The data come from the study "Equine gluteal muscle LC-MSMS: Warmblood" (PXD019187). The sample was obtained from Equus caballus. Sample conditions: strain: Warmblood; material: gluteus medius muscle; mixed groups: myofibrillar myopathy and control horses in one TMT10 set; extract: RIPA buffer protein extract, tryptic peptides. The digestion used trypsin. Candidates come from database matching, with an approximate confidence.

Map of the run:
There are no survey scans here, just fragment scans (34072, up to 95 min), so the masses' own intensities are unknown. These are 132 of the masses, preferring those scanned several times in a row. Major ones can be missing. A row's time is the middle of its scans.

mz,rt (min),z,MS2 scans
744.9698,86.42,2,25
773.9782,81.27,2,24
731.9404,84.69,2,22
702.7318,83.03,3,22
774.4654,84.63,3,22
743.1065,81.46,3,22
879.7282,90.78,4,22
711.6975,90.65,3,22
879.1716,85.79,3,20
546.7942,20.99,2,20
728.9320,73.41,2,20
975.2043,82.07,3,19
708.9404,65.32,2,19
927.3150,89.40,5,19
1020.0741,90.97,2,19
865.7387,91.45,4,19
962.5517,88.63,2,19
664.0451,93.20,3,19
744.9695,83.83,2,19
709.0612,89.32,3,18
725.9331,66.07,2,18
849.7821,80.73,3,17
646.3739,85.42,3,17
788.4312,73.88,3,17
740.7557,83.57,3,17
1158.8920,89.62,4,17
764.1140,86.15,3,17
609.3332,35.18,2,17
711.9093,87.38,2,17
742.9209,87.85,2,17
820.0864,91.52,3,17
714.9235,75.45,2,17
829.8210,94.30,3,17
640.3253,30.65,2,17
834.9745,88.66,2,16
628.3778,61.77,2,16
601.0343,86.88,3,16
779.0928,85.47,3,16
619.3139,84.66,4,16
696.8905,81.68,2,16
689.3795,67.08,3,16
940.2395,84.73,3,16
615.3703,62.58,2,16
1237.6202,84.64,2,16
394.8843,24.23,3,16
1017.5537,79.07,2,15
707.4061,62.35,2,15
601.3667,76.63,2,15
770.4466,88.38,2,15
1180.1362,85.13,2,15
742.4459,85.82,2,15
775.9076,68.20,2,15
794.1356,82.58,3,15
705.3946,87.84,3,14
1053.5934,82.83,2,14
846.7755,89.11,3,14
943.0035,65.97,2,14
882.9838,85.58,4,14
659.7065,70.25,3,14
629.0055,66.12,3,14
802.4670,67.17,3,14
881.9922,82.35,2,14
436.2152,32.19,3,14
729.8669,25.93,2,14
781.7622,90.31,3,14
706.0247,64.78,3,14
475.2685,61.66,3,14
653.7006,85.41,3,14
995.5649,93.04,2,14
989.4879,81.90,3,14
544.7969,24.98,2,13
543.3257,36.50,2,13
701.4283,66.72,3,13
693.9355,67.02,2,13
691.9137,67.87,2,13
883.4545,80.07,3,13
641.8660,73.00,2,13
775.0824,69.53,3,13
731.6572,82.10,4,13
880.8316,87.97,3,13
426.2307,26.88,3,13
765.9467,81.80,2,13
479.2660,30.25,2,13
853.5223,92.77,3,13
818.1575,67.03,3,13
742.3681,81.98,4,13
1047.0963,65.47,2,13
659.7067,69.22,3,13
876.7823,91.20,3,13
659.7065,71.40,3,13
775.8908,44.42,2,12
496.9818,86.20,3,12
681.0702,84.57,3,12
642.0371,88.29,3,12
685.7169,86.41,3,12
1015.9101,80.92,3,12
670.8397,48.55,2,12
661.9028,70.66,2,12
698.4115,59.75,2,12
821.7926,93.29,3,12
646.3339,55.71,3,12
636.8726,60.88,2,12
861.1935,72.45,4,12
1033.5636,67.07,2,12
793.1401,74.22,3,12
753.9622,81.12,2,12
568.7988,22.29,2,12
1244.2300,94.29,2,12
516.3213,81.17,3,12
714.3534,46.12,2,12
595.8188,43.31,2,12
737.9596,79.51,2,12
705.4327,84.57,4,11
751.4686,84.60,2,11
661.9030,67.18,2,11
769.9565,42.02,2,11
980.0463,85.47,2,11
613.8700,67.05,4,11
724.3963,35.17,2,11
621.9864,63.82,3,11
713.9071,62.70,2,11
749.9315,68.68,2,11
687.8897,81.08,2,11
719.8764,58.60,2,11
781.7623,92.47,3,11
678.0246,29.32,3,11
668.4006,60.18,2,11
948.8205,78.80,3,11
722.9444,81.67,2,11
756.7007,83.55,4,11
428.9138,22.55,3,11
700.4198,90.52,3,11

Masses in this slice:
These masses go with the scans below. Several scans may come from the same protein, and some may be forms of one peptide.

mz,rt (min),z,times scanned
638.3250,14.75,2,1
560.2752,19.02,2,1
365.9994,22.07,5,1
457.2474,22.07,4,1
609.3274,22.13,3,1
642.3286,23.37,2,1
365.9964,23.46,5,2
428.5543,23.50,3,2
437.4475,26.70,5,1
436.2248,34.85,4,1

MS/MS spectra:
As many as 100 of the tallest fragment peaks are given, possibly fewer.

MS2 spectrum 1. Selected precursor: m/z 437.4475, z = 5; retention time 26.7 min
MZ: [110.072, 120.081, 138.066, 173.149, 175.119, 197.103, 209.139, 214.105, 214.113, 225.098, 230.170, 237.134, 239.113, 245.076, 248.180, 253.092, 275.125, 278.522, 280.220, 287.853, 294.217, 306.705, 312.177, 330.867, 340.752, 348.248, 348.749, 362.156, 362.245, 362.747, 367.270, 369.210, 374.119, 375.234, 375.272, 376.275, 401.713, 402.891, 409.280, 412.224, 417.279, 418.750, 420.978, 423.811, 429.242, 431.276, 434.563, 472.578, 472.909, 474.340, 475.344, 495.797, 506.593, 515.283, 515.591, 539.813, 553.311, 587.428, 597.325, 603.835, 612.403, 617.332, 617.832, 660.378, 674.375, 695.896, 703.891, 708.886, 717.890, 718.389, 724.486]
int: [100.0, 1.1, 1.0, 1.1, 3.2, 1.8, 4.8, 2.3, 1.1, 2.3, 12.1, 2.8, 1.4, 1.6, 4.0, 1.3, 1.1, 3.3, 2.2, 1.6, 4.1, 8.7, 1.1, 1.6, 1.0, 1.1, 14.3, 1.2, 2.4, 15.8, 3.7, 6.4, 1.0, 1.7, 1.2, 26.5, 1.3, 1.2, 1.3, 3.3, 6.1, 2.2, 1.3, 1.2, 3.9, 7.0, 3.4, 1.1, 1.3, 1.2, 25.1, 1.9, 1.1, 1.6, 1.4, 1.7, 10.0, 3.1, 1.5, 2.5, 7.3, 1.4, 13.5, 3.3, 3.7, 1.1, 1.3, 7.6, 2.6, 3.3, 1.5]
Fragment matches: 376.28: y1 +K[+229.1629] | 475.34: y2 +V | 612.40: y3 +H | 306.71: y3^2+ | 375.23: y4^2+ +H | 418.75: y5^2+ +S | 539.81: y7^2+ +EI | 597.33: y8^2+ +D | 587.43: b1 +[+229.1629]-K[+229.1629] | 294.22: b1^2+ | 724.49: b2 +H | 362.75: b2^2+ | 431.28: b3^2+ +H | 287.85: b3^3+ | 495.80: b4^2+ +E | 330.87: b4^3+ | 553.31: b5^2+ +D | 369.21: b5^3+ | 617.83: b6^2+ +E | 412.22: b6^3+ | 674.38: b7^2+ +I | 717.89: b8^2+ +S | 708.89: b8-18^2+ | 197.10: internal-SH-28 | 209.14: internal-HV-28 | 225.10: internal-SH | 237.13: internal-HV | 245.08: internal-ED | 275.13: internal-HH | 362.16: internal-SHH | 374.12: internal-EDE | 110.07: imm H | 230.17: whole tag | 718.39: b8^2+ M+1
Hits:
#1 [+229.1629]-K[+229.1629]HHEDEISHHVK[+229.1629] (prob. 0.99)

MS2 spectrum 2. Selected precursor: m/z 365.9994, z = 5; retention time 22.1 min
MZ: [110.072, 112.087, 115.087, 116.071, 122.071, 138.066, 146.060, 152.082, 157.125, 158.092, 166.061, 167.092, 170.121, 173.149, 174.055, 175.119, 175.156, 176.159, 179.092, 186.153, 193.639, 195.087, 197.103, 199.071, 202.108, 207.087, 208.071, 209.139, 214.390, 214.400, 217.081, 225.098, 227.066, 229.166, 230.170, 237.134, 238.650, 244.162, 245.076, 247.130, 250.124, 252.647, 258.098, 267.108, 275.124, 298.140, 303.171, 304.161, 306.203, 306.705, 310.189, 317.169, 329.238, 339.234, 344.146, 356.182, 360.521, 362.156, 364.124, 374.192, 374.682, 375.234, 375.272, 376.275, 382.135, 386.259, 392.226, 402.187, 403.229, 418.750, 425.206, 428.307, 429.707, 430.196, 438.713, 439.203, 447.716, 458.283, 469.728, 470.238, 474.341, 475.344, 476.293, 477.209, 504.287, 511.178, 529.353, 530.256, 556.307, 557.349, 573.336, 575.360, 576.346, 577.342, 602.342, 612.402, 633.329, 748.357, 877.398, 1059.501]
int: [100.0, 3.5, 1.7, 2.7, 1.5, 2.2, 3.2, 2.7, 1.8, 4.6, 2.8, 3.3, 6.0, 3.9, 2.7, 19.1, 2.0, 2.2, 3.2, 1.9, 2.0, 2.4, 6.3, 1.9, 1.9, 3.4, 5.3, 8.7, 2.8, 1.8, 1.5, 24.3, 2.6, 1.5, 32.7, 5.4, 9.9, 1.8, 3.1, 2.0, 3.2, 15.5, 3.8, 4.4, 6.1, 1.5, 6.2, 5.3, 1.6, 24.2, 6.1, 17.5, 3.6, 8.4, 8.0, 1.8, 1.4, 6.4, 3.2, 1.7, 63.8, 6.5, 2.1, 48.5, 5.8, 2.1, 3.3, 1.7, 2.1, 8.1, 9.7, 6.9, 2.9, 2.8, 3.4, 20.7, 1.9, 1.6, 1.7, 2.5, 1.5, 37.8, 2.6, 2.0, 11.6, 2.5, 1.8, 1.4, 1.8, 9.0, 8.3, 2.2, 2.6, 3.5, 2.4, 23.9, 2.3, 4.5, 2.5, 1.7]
Against scan 1, the neutral mass is about 357.24 Da lighter. The peaks in common include that scan's y1, y2, y3, y3^2+, y4^2+ and y5^2+. Shifted by that mass, divided by the ion's charge: scan 1's b4^2+ to 317.17 (b3^2+ here), b5^2+ to 374.68 (b4^2+ here), b5^3+ to 250.12 (b4^3+ here), b6^2+ to 439.20 (b5^2+ here).
Fragment matches: 376.28: y1 +K[+229.1629] | 475.34: y2 +V | 612.40: y3 +H | 306.71: y3^2+ | 375.23: y4^2+ +H | 418.75: y5^2+ +S | 504.29: b2 +[+229.1629]-HH | 252.65: b2^2+ | 633.33: b3 +E | 317.17: b3^2+ | 748.36: b4 +D | 374.68: b4^2+ | 250.12: b4^3+ | 877.40: b5 +E | 439.20: b5^2+ | 430.20: b5-18^2+ | 1059.50: b7-18 | 530.26: b7-18^2+ | 339.23: a1 | 476.29: a2 | 197.10: internal-SH-28 | 207.09: internal-SH-18 | 209.14: internal-HV-28 | 217.08: internal-ED-28 | 225.10: internal-SH | 227.07: internal-ED-18 | 237.13: internal-HV | 245.08: internal-ED | 247.13: internal-HH-28 | 267.11: internal-HE | 275.12: internal-HH | 344.15: internal-SHH-18 | 362.16: internal-SHH | 364.12: internal-HED-18 | 374.19: internal-HHV | 382.14: internal-HED | 511.18: internal-HEDE | 110.07: imm H | 230.17: whole tag
Hits:
#1 [+229.1629]-HHEDEISHHVK[+229.1629] (prob. 0.99)

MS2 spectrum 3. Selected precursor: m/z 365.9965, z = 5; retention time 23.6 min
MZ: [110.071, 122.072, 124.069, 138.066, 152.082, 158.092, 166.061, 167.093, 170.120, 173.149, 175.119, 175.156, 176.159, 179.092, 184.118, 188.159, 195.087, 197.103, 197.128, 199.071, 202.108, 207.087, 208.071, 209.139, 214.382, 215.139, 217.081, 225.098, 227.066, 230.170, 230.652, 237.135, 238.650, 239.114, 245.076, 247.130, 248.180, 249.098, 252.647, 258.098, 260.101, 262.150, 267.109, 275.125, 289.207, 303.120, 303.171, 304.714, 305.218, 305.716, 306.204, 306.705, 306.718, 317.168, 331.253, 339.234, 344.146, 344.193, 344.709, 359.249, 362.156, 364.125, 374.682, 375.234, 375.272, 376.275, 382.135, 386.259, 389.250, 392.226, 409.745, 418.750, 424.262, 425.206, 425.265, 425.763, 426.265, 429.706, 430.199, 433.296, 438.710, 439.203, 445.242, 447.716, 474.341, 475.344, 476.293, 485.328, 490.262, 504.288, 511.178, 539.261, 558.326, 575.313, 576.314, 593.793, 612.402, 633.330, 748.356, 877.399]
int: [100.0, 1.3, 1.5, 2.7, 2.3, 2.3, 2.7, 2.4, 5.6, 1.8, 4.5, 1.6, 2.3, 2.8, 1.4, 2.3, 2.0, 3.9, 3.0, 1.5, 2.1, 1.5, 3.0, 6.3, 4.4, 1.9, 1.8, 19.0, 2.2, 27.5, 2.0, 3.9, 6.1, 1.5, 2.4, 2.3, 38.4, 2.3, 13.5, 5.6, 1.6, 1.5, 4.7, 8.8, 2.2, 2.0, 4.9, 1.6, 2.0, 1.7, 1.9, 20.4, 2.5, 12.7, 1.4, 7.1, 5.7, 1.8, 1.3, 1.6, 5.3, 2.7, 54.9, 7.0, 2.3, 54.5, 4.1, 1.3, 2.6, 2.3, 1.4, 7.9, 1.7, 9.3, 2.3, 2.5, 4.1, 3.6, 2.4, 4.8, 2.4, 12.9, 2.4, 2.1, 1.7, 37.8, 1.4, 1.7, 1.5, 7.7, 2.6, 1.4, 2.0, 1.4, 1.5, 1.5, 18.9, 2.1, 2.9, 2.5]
The same precursor as scan 2, but 2 min later. Shared peaks include scan 2's b5, b5^2+, y1, y2, y3, y3^2+, y4^2+ and y5^2+.
Fragment matches: 376.28: y1 +K[+229.1629] | 475.34: y2 +V | 612.40: y3 +H | 306.71: y3^2+ | 375.23: y4^2+ +H | 418.75: y5^2+ +S | 184.12: b1^2+ +[+229.1629]-H | 504.29: b2 +H | 252.65: b2^2+ | 633.33: b3 +E | 317.17: b3^2+ | 748.36: b4 +D | 374.68: b4^2+ | 877.40: b5 +E | 439.20: b5^2+ | 539.26: b7^2+ +IS | 359.25: y1-17 | 409.75: y5-18^2+ | 430.20: b5-18^2+ | 339.23: a1 | 476.29: a2 | 197.10: internal-SH-28 | 207.09: internal-SH-18 | 209.14: internal-HV-28 | 217.08: internal-ED-28 | 225.10: internal-SH | 227.07: internal-ED-18 | 237.14: internal-HV | 239.11: internal-HE-28 | 245.08: internal-ED | 247.13: internal-HH-28 | 249.10: internal-HE-18 | 267.11: internal-HE | 275.13: internal-HH | 344.15: internal-SHH-18 | 362.16: internal-SHH | 364.13: internal-HED-18 | 382.14: internal-HED | 511.18: internal-HEDE | 110.07: imm H | 230.17: whole tag
Hits:
#1 [+229.1629]-HHEDEISHHVK[+229.1629] (prob. 0.99)

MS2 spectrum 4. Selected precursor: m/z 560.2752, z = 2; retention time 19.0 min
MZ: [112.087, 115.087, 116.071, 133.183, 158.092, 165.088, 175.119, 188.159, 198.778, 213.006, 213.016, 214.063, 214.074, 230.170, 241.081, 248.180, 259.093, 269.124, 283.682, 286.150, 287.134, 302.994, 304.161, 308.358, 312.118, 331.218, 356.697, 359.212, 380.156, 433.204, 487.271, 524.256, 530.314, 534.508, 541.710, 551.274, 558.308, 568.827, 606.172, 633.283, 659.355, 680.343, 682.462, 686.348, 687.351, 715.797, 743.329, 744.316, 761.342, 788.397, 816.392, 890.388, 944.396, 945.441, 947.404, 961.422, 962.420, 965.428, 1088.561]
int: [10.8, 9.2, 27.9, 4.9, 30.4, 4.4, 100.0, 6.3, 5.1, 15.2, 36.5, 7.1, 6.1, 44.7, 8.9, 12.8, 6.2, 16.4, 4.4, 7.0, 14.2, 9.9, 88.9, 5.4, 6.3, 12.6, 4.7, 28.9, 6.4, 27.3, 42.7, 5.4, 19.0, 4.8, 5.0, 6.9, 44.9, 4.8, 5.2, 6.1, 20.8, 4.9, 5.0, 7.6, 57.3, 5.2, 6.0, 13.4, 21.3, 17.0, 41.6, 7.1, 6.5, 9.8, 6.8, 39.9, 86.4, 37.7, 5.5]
Fragment matches: 175.12: y1 +R | 304.16: y2 +E | 433.20: y3 +E | 633.28: y5 +AE | 761.34: y6 +Q | 359.21: b1 +[+229.1629]-E | 487.27: b2 +Q | 558.31: b3 +A | 687.35: b4 +E | 816.39: b5 +E | 945.44: b6 +E | 158.09: y1-17 | 286.15: y2-18 | 287.13: y2-17 | 743.33: y6-18 | 744.32: y6-17 | 331.22: a1 | 530.31: a3 | 659.36: a4 | 788.40: a5 | 551.27: p-18^2+ | 241.08: internal-EE-18 | 259.09: internal-EE | 112.09: imm R-17 | 230.17: whole tag
Hits:
#1 [+229.1629]-EQAEEER (prob. 0.99)

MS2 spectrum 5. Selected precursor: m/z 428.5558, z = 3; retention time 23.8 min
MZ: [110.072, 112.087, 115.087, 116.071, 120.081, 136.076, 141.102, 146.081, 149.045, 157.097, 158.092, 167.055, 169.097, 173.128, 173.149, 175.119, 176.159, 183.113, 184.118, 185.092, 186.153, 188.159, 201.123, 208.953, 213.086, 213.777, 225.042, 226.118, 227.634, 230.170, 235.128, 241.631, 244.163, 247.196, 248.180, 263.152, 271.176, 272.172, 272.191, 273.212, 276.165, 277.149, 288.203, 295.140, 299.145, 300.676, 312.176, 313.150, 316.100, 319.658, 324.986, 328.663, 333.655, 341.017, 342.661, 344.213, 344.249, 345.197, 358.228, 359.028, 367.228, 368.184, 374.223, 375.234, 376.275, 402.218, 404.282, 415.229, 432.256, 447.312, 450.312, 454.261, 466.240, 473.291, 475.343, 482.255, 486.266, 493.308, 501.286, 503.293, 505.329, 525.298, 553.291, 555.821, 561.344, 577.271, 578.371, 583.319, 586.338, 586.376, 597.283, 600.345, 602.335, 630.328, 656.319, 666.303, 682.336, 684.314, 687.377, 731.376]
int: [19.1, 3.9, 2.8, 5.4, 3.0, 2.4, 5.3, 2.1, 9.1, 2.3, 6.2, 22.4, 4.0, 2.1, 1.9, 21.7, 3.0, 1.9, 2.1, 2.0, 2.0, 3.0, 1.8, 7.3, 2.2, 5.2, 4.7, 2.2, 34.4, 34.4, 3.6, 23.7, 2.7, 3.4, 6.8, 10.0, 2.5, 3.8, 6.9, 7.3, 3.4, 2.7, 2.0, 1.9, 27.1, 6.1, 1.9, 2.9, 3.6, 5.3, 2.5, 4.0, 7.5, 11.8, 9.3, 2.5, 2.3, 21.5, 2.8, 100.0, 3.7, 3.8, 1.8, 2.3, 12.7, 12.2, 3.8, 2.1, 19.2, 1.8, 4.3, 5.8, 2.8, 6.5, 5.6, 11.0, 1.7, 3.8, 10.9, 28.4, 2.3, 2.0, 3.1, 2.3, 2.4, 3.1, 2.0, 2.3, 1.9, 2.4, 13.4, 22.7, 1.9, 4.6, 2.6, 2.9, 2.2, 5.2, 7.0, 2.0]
Fragment matches: 175.12: y1 +R | 288.20: y2 +I | 375.23: y3 +S | 432.26: y4 +G | 503.29: y5 +A | 600.35: y6 +P | 300.68: y6^2+ | 687.38: y7 +S | 345.20: b1 +[+229.1629]-D | 482.26: b2 +H | 241.63: b2^2+ | 597.28: b3 +D | 299.15: b3^2+ | 684.31: b4 +S | 342.66: b4^2+ | 158.09: y1-17 | 271.18: y2-17 | 415.23: y4-17 | 486.27: y5-17 | 583.32: y6-17 | 666.30: b4-18 | 333.66: b4-18^2+ | 454.26: a2 | 656.32: a4 | 226.12: internal-PAG | 313.15: internal-SPAG | 110.07: imm H | 112.09: imm R-17 | 230.17: whole tag
Hits:
#1 [+229.1629]-DHDSPAGSIR (prob. 0.99)

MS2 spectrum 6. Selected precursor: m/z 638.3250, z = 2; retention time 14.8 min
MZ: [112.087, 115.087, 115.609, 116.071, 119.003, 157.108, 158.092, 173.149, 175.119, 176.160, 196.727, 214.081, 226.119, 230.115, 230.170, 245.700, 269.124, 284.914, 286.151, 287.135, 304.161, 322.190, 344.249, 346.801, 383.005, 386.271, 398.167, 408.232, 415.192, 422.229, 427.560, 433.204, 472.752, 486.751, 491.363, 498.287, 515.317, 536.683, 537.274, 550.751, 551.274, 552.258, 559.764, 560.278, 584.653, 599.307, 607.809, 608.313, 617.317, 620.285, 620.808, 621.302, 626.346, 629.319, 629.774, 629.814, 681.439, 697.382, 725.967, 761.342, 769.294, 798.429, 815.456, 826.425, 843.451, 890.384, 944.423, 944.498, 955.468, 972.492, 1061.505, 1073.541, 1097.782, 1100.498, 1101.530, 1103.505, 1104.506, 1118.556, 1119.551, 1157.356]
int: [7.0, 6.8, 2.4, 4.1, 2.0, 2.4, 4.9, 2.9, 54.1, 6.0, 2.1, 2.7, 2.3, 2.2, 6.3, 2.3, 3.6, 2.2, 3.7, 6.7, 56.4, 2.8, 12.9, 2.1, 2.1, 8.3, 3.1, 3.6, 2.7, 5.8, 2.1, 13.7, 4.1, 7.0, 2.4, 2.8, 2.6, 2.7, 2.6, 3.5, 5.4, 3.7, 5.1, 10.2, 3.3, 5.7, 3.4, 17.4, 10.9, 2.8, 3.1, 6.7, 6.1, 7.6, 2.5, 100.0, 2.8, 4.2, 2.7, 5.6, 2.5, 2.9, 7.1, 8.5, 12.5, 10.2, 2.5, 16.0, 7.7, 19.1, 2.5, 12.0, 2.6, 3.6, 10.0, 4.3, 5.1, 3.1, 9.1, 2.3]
Compared with scan 4, the neutral mass is about 156.10 Da heavier. Shared peaks include that scan's y1, y2, y3 and y6. Shifted by that mass: scan 4's b1 to 515.32 (b2 here), b4 to 843.45 (b5 here), b5 to 972.49 (b6 here), b6 to 1101.53 (b7 here).
Fragment matches: 175.12: y1 +R | 304.16: y2 +E | 433.20: y3 +E | 761.34: y6 +QAE | 890.38: y7 +E | 386.27: b1 +[+229.1629]-R | 515.32: b2 +E | 843.45: b5 +QAE | 422.23: b5^2+ | 972.49: b6 +E | 486.75: b6^2+ | 1101.53: b7 +E | 551.27: b7^2+ | 157.11: y1-18 | 158.09: y1-17 | 286.15: y2-18 | 287.14: y2-17 | 415.19: y3-18 | 498.29: b2-17 | 626.35: b3-17 | 697.38: b4-17 | 826.43: b5-17 | 955.47: b6-17 | 815.46: a5 | 944.50: a6 | 1073.54: a7 | 629.32: p-18^2+ | 629.81: p-17^2+ | 112.09: imm R-17 | 230.17: whole tag
Hits:
#1 [+229.1629]-REQAEEER (prob. 0.98)

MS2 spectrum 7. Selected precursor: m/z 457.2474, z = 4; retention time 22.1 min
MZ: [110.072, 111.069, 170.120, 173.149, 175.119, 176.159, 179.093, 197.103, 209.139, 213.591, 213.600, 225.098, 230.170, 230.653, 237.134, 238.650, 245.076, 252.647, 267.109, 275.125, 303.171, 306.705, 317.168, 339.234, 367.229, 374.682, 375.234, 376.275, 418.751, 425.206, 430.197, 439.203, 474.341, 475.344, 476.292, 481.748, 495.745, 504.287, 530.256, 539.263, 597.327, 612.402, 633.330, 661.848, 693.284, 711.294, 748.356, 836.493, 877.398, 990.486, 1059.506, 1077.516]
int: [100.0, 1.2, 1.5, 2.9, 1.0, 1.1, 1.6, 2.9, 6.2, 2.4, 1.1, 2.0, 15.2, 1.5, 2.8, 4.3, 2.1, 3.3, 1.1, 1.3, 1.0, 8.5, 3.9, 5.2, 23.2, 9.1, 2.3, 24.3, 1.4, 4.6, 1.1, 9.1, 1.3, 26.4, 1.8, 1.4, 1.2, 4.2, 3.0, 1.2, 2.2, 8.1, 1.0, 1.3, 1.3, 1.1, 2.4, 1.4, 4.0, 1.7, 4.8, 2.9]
The same neutral mass as scan 2, in a different charge state and at about the same time. The peaks in common include that scan's b5, b5^2+, y1, y2, y3, y3^2+, y4^2+ and y5^2+.
Fragment matches: 376.28: y1 +K[+229.1629] | 475.34: y2 +V | 612.40: y3 +H | 306.71: y3^2+ | 375.23: y4^2+ +H | 836.49: y5 +S | 418.75: y5^2+ | 597.33: y8^2+ +DEI | 661.85: y9^2+ +E | 367.23: b1 +[+229.1629]-H | 504.29: b2 +H | 252.65: b2^2+ | 633.33: b3 +E | 317.17: b3^2+ | 748.36: b4 +D | 374.68: b4^2+ | 877.40: b5 +E | 439.20: b5^2+ | 990.49: b6 +I | 495.75: b6^2+ | 1077.52: b7 +S | 539.26: b7^2+ | 430.20: b5-18^2+ | 1059.51: b7-18 | 530.26: b7-18^2+ | 339.23: a1 | 476.29: a2 | 197.10: internal-SH-28 | 209.14: internal-HV-28 | 225.10: internal-SH | 237.13: internal-HV | 245.08: internal-ED | 267.11: internal-HE | 275.13: internal-HH | 110.07: imm H | 230.17: whole tag
Hits:
#1 [+229.1629]-HHEDEISHHVK[+229.1629] (prob. 0.99)

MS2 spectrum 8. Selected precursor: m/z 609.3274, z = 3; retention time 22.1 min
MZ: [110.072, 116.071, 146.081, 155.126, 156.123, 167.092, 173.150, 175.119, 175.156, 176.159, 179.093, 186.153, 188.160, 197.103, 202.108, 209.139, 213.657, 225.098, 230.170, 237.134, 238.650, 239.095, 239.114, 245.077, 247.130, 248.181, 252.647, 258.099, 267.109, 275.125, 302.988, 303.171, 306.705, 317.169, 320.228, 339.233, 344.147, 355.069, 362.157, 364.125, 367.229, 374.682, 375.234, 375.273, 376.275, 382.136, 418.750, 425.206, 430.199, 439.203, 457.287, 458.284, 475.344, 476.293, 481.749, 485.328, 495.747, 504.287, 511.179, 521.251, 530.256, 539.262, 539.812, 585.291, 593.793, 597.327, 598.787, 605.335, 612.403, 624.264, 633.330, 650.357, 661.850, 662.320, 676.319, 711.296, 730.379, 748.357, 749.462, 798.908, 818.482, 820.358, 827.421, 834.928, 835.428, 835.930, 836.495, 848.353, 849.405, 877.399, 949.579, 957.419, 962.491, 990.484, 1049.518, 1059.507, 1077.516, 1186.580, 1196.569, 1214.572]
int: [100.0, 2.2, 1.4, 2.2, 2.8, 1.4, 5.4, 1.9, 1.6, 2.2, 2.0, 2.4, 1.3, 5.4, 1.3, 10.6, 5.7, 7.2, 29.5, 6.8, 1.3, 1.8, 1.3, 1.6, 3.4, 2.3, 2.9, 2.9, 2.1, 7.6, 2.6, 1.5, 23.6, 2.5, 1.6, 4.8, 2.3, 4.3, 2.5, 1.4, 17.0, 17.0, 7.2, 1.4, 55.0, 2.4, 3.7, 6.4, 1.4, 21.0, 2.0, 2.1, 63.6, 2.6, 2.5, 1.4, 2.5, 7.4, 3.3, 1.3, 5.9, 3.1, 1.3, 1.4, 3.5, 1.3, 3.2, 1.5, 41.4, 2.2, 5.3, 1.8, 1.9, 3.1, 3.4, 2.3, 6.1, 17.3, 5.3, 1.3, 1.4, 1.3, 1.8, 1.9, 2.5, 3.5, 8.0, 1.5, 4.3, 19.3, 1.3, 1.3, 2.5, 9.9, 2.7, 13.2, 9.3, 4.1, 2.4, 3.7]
The same neutral mass as scan 7, in a different charge state and at about the same time. Recurring here: scan 7's y2, y3, y3^2+, y4^2+, y5, y5^2+, y8^2+ and y9^2+.
Fragment matches: 376.28: y1 +K[+229.1629] | 475.34: y2 +V | 612.40: y3 +H | 306.71: y3^2+ | 749.46: y4 +H | 375.23: y4^2+ | 836.50: y5 +S | 418.75: y5^2+ | 949.58: y6 +I | 539.81: y7^2+ +E | 597.33: y8^2+ +D | 661.85: y9^2+ +E | 730.38: y10^2+ +H | 367.23: b1 +[+229.1629]-H | 504.29: b2 +H | 252.65: b2^2+ | 633.33: b3 +E | 317.17: b3^2+ | 748.36: b4 +D | 374.68: b4^2+ | 877.40: b5 +E | 439.20: b5^2+ | 990.48: b6 +I | 495.75: b6^2+ | 1077.52: b7 +S | 539.26: b7^2+ | 1214.57: b8 +H | 676.32: b9^2+ +H | 818.48: y5-18 | 430.20: b5-18^2+ | 1059.51: b7-18 | 530.26: b7-18^2+ | 1196.57: b8-18 | 598.79: b8-18^2+ | 339.23: a1 | 476.29: a2 | 605.34: a3 | 849.41: a5 | 962.49: a6 | 1049.52: a7 | 1186.58: a8 | 197.10: internal-SH-28 | 209.14: internal-HV-28 | 225.10: internal-SH | 237.13: internal-HV | 239.11: internal-HE-28 | 245.08: internal-ED | 247.13: internal-HH-28 | 267.11: internal-HE | 275.13: internal-HH | 344.15: internal-SHH-18 | 362.16: internal-SHH | 364.13: internal-HED-18 | 382.14: internal-HED | 511.18: internal-HEDE | 110.07: imm H | 230.17: whole tag
Hits:
#1 [+229.1629]-HHEDEISHHVK[+229.1629] (prob. 0.99)

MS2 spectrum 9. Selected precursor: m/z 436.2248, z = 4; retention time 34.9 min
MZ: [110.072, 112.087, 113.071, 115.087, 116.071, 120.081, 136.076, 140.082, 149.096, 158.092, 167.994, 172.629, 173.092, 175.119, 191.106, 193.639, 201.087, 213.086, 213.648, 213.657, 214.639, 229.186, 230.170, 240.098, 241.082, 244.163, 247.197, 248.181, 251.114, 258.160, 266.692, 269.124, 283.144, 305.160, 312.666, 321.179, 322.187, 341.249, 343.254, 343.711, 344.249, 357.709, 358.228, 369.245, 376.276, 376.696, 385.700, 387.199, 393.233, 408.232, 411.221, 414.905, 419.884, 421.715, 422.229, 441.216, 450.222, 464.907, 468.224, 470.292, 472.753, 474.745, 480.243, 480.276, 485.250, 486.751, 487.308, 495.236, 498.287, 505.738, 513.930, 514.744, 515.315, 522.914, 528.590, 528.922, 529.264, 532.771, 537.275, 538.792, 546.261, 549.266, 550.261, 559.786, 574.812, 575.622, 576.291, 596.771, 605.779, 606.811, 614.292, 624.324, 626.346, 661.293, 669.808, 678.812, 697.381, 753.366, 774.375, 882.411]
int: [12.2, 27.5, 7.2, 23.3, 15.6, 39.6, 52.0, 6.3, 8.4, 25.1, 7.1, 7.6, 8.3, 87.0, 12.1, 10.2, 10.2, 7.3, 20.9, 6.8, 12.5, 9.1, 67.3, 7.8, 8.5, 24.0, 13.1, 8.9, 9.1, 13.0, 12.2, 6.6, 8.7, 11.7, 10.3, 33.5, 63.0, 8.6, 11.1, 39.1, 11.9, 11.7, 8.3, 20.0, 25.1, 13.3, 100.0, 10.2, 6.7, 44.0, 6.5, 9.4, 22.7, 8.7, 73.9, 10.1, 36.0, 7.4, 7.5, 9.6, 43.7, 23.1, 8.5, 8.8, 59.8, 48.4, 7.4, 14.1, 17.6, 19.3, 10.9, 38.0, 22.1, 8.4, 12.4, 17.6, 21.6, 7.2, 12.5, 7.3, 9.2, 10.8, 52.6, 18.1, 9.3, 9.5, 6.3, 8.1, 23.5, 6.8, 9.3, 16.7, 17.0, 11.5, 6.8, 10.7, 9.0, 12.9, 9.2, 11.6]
Compared with scan 6, this peptide measures about 466.23 Da heavier. The peaks in common include scan 6's b2, b5^2+, b6^2+ and y1.
Fragment matches: 175.12: y1 +R | 322.19: y2 +F | 485.25: y3 +Y | 321.18: y4^2+ +R | 385.70: y5^2+ +E | 450.22: y6^2+ +E | 514.74: y7^2+ +E | 550.26: y8^2+ +A | 614.29: y9^2+ +Q | 678.81: y10^2+ +E | 193.64: b1^2+ +[+229.1629]-R | 515.32: b2 +E | 258.16: b2^2+ | 357.71: b4^2+ +QA | 422.23: b5^2+ +E | 486.75: b6^2+ +E | 419.88: b8^3+ +ER | 158.09: y1-17 | 305.16: y2-17 | 468.22: y3-17 | 624.32: y4-17 | 312.67: y4-17^2+ | 753.37: y5-17 | 376.70: y5-18^2+ | 882.41: y6-17 | 441.22: y6-18^2+ | 505.74: y7-18^2+ | 605.78: y9-17^2+ | 669.81: y10-18^2+ | 498.29: b2-17 | 626.35: b3-17 | 697.38: b4-17 | 173.09: internal-AE-28 | 201.09: internal-AE | 112.09: imm R-17 | 120.08: imm F | 136.08: imm Y | 230.17: whole tag
Hits:
#1 [+229.1629]-REQAEEERYFR (prob. 0.99)

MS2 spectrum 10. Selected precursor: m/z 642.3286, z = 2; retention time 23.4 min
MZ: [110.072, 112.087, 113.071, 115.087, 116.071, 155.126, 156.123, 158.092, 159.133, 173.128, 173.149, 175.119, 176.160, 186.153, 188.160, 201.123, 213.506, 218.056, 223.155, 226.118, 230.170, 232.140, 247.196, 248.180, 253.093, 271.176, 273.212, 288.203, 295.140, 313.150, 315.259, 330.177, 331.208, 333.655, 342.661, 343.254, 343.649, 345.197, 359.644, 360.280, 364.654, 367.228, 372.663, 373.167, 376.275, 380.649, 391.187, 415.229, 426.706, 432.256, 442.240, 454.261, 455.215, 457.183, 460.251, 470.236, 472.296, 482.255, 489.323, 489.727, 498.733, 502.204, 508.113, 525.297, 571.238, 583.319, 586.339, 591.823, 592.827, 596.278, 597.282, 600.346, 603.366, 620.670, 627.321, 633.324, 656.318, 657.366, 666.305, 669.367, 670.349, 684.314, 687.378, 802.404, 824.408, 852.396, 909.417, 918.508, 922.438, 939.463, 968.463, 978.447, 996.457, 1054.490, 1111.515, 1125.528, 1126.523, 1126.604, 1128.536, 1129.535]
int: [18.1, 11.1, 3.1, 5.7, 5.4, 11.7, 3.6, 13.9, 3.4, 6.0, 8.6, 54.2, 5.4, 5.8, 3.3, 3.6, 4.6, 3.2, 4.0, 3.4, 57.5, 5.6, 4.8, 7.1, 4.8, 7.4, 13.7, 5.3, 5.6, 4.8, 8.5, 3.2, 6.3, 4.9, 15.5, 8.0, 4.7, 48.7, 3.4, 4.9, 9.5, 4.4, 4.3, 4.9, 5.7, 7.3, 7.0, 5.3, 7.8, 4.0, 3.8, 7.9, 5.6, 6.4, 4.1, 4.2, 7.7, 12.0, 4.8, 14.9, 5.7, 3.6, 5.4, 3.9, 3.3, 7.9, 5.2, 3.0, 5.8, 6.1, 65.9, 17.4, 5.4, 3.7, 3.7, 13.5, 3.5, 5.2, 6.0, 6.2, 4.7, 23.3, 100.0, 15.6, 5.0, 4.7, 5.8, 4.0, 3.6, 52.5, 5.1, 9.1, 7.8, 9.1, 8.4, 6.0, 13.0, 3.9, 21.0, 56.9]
Same neutral mass as scan 5, at another charge and at about the same time. The peaks in common include scan 5's b2, b3, b4, y1, y2, y4, y6 and y7.
Fragment matches: 175.12: y1 +R | 288.20: y2 +I | 432.26: y4 +GS | 600.35: y6 +PA | 687.38: y7 +S | 802.40: y8 +D | 939.46: y9 +H | 470.24: y9^2+ | 345.20: b1 +[+229.1629]-D | 482.26: b2 +H | 597.28: b3 +D | 684.31: b4 +S | 391.19: b5^2+ +P | 852.40: b6 +A | 426.71: b6^2+ | 909.42: b7 +G | 455.22: b7^2+ | 996.46: b8 +S | 498.73: b8^2+ | 158.09: y1-17 | 271.18: y2-17 | 415.23: y4-17 | 583.32: y6-17 | 669.37: y7-18 | 670.35: y7-17 | 922.44: y9-17 | 666.31: b4-18 | 978.45: b8-18 | 489.73: b8-18^2+ | 454.26: a2 | 656.32: a4 | 824.41: a6 | 968.46: a8 | 633.32: p-18^2+ | 173.13: internal-SI-28 | 201.12: internal-SI | 226.12: internal-PAG | 253.09: internal-HD | 313.15: internal-SPAG | 110.07: imm H | 112.09: imm R-17 | 230.17: whole tag
Hits:
#1 [+229.1629]-DHDSPAGSIR (prob. 0.99)

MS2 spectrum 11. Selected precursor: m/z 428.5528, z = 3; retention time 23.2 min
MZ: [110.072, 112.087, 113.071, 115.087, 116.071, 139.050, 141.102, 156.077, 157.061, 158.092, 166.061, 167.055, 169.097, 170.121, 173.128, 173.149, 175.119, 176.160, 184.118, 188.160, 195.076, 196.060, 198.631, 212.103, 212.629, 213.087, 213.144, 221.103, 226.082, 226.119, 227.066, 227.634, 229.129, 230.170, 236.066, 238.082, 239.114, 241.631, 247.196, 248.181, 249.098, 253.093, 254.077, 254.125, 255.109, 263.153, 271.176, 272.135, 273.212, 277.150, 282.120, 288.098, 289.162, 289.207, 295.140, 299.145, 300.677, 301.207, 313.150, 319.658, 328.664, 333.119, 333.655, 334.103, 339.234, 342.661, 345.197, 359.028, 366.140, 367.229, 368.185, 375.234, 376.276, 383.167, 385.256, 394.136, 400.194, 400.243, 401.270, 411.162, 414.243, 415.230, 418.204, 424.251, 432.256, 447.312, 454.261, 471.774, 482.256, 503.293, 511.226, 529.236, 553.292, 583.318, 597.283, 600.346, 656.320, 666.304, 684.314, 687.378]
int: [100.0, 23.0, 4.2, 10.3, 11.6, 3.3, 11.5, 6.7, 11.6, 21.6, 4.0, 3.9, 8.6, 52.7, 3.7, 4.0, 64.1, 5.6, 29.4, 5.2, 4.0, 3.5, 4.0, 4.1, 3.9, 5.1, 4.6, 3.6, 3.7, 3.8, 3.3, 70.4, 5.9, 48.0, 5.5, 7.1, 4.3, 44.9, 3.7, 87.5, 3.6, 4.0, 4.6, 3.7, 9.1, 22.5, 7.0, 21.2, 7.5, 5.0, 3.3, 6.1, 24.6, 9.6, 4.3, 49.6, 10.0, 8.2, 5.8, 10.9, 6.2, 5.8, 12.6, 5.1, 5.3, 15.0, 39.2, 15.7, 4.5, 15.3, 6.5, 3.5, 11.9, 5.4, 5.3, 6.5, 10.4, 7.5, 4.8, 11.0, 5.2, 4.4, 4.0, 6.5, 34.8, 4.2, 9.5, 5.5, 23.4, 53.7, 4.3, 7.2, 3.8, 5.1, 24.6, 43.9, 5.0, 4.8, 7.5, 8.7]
Same neutral mass as scan 10, at another charge and at about the same time. The peaks in common include scan 10's b1, b2, b3, b4, y1, y4, y6 and y7.
Fragment matches: 175.12: y1 +R | 375.23: y3 +SI | 432.26: y4 +G | 503.29: y5 +A | 600.35: y6 +P | 300.68: y6^2+ | 687.38: y7 +S | 345.20: b1 +[+229.1629]-D | 482.26: b2 +H | 241.63: b2^2+ | 597.28: b3 +D | 299.15: b3^2+ | 684.31: b4 +S | 342.66: b4^2+ | 158.09: y1-17 | 271.18: y2-17 | 414.24: y4-18 | 415.23: y4-17 | 583.32: y6-17 | 666.30: b4-18 | 333.66: b4-18^2+ | 454.26: a2 | 656.32: a4 | 141.10: internal-PA-28 | 169.10: internal-PA | 226.12: internal-PAG | 253.09: internal-HD | 313.15: internal-SPAG | 110.07: imm H | 112.09: imm R-17 | 230.17: whole tag
Hits:
#1 [+229.1629]-DHDSPAGSIR (prob. 0.99)

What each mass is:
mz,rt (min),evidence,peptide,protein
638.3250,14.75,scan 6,[+229.1629]-REQAEEER,ATP5IF1
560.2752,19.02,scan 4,[+229.1629]-EQAEEER,ATP5IF1
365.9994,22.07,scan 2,[+229.1629]-HHEDEISHHVK[+229.1629],ATP5IF1
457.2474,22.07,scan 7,[+229.1629]-HHEDEISHHVK[+229.1629],ATP5IF1
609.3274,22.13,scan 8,[+229.1629]-HHEDEISHHVK[+229.1629],ATP5IF1
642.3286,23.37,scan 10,[+229.1629]-DHDSPAGSIR,ATP5IF1
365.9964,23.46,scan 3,[+229.1629]-HHEDEISHHVK[+229.1629],ATP5IF1
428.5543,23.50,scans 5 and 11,[+229.1629]-DHDSPAGSIR,ATP5IF1
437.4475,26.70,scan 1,[+229.1629]-K[+229.1629]HHEDEISHHVK[+229.1629],ATP5IF1
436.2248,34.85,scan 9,[+229.1629]-REQAEEERYFR,ATP5IF1

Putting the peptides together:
- Scans 1, 2, 3, 4, 5, 6, 7, 8, 9, 10 and 11: 6 peptides of ATPase inhibitor, mitochondrial (ATP5IF1, F6ZXT0). These scans cover residues 32-41, 50-60 and 72-83 of its 108 residues.